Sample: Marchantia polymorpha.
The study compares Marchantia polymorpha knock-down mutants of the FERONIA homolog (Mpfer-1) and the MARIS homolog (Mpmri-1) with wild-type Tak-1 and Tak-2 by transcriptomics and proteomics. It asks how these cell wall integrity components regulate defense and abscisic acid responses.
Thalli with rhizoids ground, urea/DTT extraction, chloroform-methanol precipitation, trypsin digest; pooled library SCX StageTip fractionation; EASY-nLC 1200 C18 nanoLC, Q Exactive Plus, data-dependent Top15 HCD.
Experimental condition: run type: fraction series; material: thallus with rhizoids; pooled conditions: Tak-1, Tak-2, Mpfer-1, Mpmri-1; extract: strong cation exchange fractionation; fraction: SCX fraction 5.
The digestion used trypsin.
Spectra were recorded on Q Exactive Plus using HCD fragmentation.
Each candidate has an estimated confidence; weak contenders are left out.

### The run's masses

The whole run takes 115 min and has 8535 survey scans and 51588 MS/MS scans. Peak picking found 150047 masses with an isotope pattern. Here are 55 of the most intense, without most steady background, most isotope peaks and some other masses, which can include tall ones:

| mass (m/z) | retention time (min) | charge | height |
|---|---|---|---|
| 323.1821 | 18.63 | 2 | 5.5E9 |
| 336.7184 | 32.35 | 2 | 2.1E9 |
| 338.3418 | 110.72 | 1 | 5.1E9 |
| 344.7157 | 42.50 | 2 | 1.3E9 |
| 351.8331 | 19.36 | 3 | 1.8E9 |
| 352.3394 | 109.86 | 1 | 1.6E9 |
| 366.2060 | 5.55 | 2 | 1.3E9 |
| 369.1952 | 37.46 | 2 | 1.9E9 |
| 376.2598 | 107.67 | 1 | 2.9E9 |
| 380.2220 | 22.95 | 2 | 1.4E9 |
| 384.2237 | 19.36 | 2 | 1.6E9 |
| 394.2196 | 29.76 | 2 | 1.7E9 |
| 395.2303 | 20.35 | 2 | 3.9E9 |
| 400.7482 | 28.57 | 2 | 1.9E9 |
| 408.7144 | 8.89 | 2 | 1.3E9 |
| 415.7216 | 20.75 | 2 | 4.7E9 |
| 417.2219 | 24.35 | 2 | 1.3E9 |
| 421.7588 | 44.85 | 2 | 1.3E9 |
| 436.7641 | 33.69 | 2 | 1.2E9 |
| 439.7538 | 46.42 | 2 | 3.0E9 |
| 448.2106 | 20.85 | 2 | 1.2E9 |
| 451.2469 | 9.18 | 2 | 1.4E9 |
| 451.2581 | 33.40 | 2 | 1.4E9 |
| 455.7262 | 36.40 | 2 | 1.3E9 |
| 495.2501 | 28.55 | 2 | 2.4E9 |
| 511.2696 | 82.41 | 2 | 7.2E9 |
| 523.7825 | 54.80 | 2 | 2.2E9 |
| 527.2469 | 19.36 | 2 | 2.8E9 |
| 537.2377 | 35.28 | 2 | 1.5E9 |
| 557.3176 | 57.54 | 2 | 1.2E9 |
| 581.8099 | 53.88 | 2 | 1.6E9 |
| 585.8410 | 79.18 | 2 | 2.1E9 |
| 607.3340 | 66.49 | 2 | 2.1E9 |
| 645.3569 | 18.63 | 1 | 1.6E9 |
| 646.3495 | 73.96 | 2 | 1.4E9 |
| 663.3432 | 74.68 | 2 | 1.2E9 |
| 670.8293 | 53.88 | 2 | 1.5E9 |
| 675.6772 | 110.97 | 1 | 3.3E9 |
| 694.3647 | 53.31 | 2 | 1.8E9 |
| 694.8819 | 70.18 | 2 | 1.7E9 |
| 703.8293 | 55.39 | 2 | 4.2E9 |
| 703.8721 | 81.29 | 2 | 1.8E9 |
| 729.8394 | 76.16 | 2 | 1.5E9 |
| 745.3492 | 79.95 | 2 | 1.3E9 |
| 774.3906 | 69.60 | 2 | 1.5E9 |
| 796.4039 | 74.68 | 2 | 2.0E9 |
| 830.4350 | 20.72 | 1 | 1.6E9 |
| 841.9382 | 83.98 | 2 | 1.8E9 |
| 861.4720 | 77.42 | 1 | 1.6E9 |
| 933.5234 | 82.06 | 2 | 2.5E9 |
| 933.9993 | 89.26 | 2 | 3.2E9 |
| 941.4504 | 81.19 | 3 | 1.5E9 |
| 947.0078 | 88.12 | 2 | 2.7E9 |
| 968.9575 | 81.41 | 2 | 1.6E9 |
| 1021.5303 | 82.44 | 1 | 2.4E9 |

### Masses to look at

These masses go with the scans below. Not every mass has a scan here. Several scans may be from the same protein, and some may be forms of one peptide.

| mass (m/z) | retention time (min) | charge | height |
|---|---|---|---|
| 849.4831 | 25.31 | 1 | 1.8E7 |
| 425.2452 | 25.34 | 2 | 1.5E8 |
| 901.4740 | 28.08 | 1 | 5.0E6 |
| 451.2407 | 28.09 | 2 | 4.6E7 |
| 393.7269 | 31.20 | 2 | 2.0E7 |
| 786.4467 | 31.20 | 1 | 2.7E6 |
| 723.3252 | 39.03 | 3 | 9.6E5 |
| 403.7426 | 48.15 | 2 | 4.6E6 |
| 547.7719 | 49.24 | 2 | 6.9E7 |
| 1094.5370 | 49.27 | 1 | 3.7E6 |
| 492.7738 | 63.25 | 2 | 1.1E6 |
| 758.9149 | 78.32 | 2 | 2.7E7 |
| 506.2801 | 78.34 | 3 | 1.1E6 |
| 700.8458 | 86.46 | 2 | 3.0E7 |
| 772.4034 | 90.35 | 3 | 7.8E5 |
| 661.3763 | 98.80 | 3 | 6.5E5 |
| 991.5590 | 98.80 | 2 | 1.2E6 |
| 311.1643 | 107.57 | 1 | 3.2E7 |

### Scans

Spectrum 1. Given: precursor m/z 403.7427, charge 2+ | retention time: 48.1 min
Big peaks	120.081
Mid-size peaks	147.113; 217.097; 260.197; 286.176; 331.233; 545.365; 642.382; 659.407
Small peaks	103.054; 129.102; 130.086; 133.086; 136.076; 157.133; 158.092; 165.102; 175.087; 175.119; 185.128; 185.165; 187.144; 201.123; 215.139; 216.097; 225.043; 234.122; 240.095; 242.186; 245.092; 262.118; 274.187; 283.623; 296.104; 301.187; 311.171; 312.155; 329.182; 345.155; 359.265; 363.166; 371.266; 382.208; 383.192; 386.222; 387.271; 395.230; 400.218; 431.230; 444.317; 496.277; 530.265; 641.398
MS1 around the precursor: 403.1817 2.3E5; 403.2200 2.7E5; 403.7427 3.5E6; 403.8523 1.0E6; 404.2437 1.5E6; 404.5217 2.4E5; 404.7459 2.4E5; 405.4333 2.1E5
Top candidate: FNTLAIK (confidence 99%)
Identified fragments:
120.081,immonium F
129.102,y1-H2O
130.086,y1-NH3
147.113,y1
157.133,int LA-CO
185.128,int LA
187.144,int TL-CO
215.139,int TL
216.097,int NT
234.122,a2
242.186,y2-H2O
245.092,b2-NH3
260.197,y2
262.118,b2
286.176,int TLA
311.171,int NTL-H2O
329.182,int NTL
331.233,y3
345.155,b3-H2O
363.166,b3
395.230,p-NH3(2+)
400.218,int NTLA
444.317,y4
530.265,b5-NH3
545.365,y5
641.398,y6-H2O
642.382,y6-NH3
659.407,y6

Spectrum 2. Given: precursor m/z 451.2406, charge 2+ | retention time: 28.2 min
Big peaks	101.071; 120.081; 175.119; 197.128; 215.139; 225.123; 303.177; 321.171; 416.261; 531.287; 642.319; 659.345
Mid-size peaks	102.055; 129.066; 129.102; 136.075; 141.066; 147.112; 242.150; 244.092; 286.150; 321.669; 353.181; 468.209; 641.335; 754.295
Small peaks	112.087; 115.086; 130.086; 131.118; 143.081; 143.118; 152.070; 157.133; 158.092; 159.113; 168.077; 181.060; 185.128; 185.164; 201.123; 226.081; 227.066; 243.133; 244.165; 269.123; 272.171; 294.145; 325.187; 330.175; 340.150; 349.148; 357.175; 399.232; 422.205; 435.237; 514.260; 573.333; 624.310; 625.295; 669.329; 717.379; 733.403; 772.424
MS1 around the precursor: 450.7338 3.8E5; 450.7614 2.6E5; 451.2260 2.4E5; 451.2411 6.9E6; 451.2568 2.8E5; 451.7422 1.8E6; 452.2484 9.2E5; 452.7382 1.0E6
Top candidate: ELQDLQR (confidence 99%)
Identified fragments:
101.071,immonium Q
102.055,a1
112.087,immonium R-NH3
158.092,y1-NH3
175.119,y1
215.139,a2
225.123,b2-H2O
242.150,int LQ
243.133,b2
244.092,int QD
286.150,y2-NH3
303.177,y2
321.171,y5-H2O(2+)
330.175,y5(2+)
353.181,b3-H2O
357.175,int LQD
399.232,y3-NH3
416.261,y3
468.209,b4-H2O
514.260,y4-NH3
531.287,y4
641.335,y5-H2O
642.319,y5-NH3
659.345,y5
772.424,y6

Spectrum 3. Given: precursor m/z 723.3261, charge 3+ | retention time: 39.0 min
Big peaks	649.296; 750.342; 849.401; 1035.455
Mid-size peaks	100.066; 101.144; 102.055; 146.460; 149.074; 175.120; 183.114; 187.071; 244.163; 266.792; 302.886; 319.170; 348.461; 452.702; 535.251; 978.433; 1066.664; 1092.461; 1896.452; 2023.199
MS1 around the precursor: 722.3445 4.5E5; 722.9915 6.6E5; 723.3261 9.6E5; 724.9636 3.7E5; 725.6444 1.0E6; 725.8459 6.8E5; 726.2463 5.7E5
Top candidate: MQKDDVASAGEGEVTNSESGR isolated at M+1 (confidence 90%)
Identified fragments:
102.055,immonium E
175.120,y1
187.071,int GE
319.170,y3
535.251,y5
649.296,y6
750.342,y7
849.401,y8
978.433,y9
1035.455,y10

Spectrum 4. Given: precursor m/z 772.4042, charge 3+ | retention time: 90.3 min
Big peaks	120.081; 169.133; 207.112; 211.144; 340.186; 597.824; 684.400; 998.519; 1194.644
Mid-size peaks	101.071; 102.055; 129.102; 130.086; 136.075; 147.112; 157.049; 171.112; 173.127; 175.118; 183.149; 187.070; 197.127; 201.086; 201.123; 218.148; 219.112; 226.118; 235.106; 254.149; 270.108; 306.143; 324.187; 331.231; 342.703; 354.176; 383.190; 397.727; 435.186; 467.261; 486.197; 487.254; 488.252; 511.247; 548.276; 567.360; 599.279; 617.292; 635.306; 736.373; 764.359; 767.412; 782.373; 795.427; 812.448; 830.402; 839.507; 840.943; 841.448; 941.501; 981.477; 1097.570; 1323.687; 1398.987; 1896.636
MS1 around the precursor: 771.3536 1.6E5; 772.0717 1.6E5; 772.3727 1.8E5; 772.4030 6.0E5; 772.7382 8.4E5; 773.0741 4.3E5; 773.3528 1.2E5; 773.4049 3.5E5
Top candidate: SFAESLFPLEPVGEQPQQLAK (confidence 99%)
Identified fragments:
101.071,immonium Q
102.055,immonium E
120.081,immonium F
129.102,y1-H2O
130.086,y1-NH3
147.112,y1
169.133,int PV-CO
183.149,int PL-CO
187.070,int GE
197.127,int PV
201.086,int AE
201.123,y2-NH3
207.112,a2
211.144,int PL
218.148,y2
219.112,int FA
226.118,int QP
235.106,b2
254.149,int PVG
306.143,b3
331.231,y3
340.186,int PLE
342.703,y6(2+)
354.176,int QPQ
383.190,int EPVG
435.186,b4
467.261,int PQQL
487.254,int FPLE
511.247,int PVGEQ
597.824,y11(2+)
617.292,b6-H2O
635.306,b6
684.400,y6
764.359,b7-H2O
767.412,y14(2+)
782.373,b7
795.427,y7-NH3
812.448,y7
840.943,y15(2+)
841.448,y15(2+)+i
941.501,y8
998.519,y9
1194.644,y11
1323.687,y12

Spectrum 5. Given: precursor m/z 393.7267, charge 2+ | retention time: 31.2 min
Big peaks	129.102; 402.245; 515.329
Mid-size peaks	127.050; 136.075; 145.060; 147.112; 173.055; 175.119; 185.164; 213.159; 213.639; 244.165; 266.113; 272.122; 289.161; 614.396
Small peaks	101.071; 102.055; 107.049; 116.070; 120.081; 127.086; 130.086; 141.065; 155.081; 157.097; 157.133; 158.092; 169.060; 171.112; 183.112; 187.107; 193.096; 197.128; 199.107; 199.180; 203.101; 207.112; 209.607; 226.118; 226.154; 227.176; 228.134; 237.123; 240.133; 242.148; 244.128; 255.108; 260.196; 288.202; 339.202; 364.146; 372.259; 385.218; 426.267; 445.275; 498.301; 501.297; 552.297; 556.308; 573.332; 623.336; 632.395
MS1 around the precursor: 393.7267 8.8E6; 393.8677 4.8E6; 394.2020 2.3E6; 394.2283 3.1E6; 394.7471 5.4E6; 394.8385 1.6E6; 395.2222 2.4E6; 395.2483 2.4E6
Top candidate: GDVLINR (confidence 95%)
Identified fragments:
145.060,a2
158.092,y1-NH3
173.055,b2
175.119,y1
185.164,int VL-CO
199.180,int LI-CO
213.159,int VL
227.176,int LI
228.134,int IN
244.128,a3
272.122,b3
289.161,y2
402.245,y3
515.329,y4
614.396,y5

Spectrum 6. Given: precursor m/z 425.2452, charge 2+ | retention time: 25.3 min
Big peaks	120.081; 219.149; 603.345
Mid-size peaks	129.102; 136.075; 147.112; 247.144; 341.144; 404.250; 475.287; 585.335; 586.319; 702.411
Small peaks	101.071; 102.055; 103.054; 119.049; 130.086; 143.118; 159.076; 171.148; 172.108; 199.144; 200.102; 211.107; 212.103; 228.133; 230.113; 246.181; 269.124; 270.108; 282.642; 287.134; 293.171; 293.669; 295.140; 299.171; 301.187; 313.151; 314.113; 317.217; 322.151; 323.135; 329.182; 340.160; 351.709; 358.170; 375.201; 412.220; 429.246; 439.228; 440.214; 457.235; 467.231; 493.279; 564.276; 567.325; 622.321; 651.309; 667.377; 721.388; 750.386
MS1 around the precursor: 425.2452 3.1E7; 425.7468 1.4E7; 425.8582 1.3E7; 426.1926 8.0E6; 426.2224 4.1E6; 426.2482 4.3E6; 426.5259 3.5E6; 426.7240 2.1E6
Top candidate: FVQASAVK (confidence 99%)
Identified fragments:
101.071,immonium Q
120.081,immonium F
129.102,y1-H2O
130.086,y1-NH3
147.112,y1
159.076,int AS
172.108,int QA-CO
200.102,int QA
212.103,int ASA-H2O
219.149,a2
228.133,int VQ
230.113,int ASA
246.181,y2
247.144,b2
269.124,int QAS-H2O
287.134,int QAS
293.171,y6-H2O(2+)
299.171,int VQA
317.217,y3
329.182,int ASAV
351.709,y7(2+)
358.170,int QASA
375.201,b3
404.250,y4
475.287,y5
585.335,y6-H2O
586.319,y6-NH3
603.345,y6
702.411,y7

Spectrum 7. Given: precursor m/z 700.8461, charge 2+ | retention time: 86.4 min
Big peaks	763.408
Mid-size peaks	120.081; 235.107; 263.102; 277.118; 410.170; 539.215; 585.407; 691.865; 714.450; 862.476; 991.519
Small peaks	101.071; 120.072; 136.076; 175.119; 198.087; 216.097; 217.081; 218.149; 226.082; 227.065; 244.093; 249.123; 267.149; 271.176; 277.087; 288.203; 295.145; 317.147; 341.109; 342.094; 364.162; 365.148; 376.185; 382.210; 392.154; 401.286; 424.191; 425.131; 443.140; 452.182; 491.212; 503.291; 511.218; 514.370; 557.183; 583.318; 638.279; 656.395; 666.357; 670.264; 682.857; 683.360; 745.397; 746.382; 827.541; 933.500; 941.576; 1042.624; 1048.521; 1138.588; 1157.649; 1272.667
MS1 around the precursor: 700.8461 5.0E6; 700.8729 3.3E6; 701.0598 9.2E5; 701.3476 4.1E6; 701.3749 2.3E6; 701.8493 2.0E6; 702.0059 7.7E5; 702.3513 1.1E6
Top candidate: DFFEVPYSQLR (confidence 99%)
Identified fragments:
101.071,immonium Q
120.081,immonium F
136.076,immonium Y
175.119,y1
198.087,int SQ-H2O
216.097,int SQ
235.107,a2
249.123,int FE-CO
263.102,b2
267.149,int FF-CO
271.176,y2-NH3
277.118,int FE
288.203,y2
295.145,int FF
376.185,int FEV
382.210,y6(2+)
410.170,b3
503.291,y4
511.218,a4
539.215,b4
638.279,b5
666.357,y5
745.397,y6-H2O
746.382,y6-NH3
763.408,y6
862.476,y7
991.519,y8
1138.588,y9

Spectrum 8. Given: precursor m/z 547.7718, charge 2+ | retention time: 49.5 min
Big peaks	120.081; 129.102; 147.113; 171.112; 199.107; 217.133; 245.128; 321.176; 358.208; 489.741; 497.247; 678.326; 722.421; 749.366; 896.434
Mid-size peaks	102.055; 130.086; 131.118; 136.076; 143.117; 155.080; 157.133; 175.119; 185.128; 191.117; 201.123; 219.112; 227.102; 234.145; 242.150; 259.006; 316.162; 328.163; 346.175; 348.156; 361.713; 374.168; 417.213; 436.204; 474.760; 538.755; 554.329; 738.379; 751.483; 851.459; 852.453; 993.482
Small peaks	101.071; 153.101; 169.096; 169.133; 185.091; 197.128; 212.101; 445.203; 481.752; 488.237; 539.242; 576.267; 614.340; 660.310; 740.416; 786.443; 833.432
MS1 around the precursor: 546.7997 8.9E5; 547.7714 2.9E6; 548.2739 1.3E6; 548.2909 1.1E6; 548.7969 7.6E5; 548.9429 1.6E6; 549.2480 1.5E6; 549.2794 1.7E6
Top candidate: TPFAEIDSSK (confidence 99%)
Identified fragments:
102.055,immonium E
120.081,immonium F
129.102,y1-H2O
130.086,y1-NH3
147.113,y1
171.112,a2
191.117,int FA-CO
199.107,b2
219.112,int FA
234.145,y2
316.162,int PFA
321.176,y3
328.163,b3-H2O
346.175,b3
348.156,int FAE
417.213,b4
436.204,y4
488.237,y9-H2O(2+)
497.247,y9(2+)
678.326,y6
749.366,y7
896.434,y8
993.482,y9
Likely co-fragmented peptide: FPEPAPVPNK/2 at m/z 548.30, with b2 245.128, y3 358.208, b3 374.168, y5 554.329, y7 722.421, b7 738.379, y8 851.459

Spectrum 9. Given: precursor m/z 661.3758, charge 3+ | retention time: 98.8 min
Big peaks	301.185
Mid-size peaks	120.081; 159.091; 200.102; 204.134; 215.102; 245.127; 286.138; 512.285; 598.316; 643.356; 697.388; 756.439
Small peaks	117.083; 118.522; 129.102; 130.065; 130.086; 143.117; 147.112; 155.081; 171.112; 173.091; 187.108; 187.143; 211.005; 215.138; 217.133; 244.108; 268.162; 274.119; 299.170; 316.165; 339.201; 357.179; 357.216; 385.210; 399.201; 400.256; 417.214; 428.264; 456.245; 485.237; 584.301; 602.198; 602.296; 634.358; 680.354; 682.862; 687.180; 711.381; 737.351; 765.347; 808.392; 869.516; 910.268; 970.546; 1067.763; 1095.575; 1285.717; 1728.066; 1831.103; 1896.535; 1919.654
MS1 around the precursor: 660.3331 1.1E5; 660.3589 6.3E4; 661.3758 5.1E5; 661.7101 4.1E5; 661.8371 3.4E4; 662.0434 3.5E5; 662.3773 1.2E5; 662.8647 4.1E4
Top candidate: VDAVAQLPFATIIGWVPGK (confidence 99%)
Identified fragments:
120.081,immonium F
129.102,y1-H2O
130.086,y1-NH3
143.117,int AV-CO
147.112,y1
155.081,int PG
159.091,immonium W
171.112,int AV
173.091,int AT
187.108,a2
187.143,int TI-CO
200.102,int AQ
204.134,y2
215.102,b2
215.138,int TI
217.133,int PF-CO
244.108,int GW
245.127,int PF
286.138,b3
299.170,int VAQ
301.185,y3
316.165,int PFA
339.201,int QLP
385.210,b4
400.256,y4
417.214,int PFAT
456.245,b5
584.301,b6
634.358,y12-H2O(2+)
643.356,y6
680.354,b7-NH3
697.388,b7
756.439,y7
869.516,y8
1095.575,b11-H2O
1285.717,y12

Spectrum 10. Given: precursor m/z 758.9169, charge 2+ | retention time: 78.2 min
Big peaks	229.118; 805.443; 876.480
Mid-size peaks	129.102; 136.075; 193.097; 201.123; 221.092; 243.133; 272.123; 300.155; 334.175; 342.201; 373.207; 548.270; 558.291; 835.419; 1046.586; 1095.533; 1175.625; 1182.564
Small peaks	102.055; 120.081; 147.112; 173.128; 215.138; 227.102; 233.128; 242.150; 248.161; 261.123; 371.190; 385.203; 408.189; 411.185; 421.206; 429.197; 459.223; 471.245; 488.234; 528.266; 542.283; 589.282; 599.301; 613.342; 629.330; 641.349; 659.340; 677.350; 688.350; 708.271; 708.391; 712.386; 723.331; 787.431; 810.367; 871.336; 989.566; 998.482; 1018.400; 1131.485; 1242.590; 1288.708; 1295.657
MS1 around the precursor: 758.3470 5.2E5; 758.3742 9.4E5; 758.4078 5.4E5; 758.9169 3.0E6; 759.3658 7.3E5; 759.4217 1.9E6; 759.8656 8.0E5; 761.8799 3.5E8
Top candidate: VEIEGLAPPTYVTK (confidence 99%)
Identified fragments:
102.055,immonium E
129.102,y1-H2O
136.075,immonium Y
147.112,y1
201.123,a2
215.138,int EI-CO
229.118,b2
242.150,int GLA
243.133,int EI
248.161,y2
300.155,int IEG
342.201,b3
371.190,int EGLA
429.197,int EIEG
459.223,int PPTY
471.245,b4
528.266,b5
558.291,int PPTYV
641.349,b6
659.340,int PPTYVT
708.391,y6
712.386,b7
787.431,y7-H2O
805.443,y7
876.480,y8
989.566,y9
1046.586,y10
1175.625,y11
1288.708,y12
Likely co-fragmented peptide: GYISPYFVTDPEK/2 at m/z 758.37, with b2 221.092, b3 334.175, y3 373.207, b4 421.206, y4 488.234, y5 589.282, y6 688.350, y7 835.419, y8 998.482, y9 1095.533, y10 1182.564, y11 1295.657

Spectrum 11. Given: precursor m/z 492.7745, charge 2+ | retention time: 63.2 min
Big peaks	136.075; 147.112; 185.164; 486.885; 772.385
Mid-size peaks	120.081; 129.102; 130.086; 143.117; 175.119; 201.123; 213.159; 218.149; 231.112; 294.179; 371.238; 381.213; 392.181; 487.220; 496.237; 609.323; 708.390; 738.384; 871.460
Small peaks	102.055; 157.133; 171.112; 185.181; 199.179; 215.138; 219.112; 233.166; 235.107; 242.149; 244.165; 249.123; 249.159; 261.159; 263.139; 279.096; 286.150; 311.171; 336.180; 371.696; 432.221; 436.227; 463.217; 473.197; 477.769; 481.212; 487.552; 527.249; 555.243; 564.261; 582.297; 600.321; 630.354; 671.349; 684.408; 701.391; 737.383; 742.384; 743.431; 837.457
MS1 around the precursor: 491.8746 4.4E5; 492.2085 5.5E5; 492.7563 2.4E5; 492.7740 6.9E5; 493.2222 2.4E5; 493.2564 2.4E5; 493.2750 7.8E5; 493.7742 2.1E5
Top candidate: LVYLDYAK (confidence 99%)
Identified fragments:
129.102,y1-H2O
130.086,y1-NH3
136.075,immonium Y
147.112,y1
185.164,a2
201.123,y2-NH3
213.159,b2
218.149,y2
235.107,int YA
263.139,int VY
279.096,int DY
381.213,y3
392.181,int YLD
436.227,y7(2+)
463.217,int LDYA
496.237,y4
555.243,int YLDY
609.323,y5
772.385,y6
871.460,y7

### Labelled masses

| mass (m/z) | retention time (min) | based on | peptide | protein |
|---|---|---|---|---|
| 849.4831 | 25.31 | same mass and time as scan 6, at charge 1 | FVQASAVK | FAD/NAD(P)-binding domain-containing protein (A0AAF6B495) |
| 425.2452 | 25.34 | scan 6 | FVQASAVK | FAD/NAD(P)-binding domain-containing protein (A0AAF6B495) |
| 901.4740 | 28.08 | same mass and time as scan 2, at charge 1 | ELQDLQR | a variant or close relative of UBC core domain-containing protein (A0A176WFI7) |
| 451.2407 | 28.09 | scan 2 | ELQDLQR | a variant or close relative of UBC core domain-containing protein (A0A176WFI7) |
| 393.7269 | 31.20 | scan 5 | GDVLINR | MHD domain-containing protein (A0A176W0I6) |
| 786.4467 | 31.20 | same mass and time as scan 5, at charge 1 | GDVLINR | MHD domain-containing protein (A0A176W0I6) |
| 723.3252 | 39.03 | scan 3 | MQKDDVASAGEGEVTNSESGR isolated at M+1 | Aminotransferase class V domain-containing protein (A0AAF6BUX9) |
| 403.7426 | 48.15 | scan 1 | FNTLAIK | 30S ribosomal protein S13, chloroplastic (A0AAF6ARH4) |
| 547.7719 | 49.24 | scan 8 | TPFAEIDSSK | Ferredoxin--nitrite reductase, chloroplastic (A0AAF6B4F9) |
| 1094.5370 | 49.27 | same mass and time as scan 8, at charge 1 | TPFAEIDSSK | Ferredoxin--nitrite reductase, chloroplastic (A0AAF6B4F9) |
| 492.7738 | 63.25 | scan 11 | LVYLDYAK | Aminotransferase class V domain-containing protein (A0AAF6BUX9) |
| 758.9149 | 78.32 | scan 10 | VEIEGLAPPTYVTK | FAD/NAD(P)-binding domain-containing protein (A0AAF6B495) |
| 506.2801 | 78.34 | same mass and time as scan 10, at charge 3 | VEIEGLAPPTYVTK | FAD/NAD(P)-binding domain-containing protein (A0AAF6B495) |
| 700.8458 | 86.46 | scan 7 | DFFEVPYSQLR | FAD/NAD(P)-binding domain-containing protein (A0AAF6B495) |
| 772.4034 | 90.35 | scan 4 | SFAESLFPLEPVGEQPQQLAK | Aminotransferase class V domain-containing protein (A0AAF6BUX9) |
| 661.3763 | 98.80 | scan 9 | VDAVAQLPFATIIGWVPGK | FAD/NAD(P)-binding domain-containing protein (A0AAF6B495) |
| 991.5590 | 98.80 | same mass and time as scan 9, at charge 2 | VDAVAQLPFATIIGWVPGK | FAD/NAD(P)-binding domain-containing protein (A0AAF6B495) |
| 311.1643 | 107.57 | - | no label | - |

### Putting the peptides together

- Scans 3, 4 and 11: 3 peptides of Aminotransferase class V domain-containing protein (Mp_7g01070, A0AAF6BUX9). These scans cover residues 30-50, 70-90 and 195-202 of its 637 residues.
- Scans 6, 7, 9 and 10: 4 peptides of FAD/NAD(P)-binding domain-containing protein (Mp_3g24240, A0AAF6B495). These scans cover residues 37-47, 71-78, 194-207 and 319-337 of its 357 residues.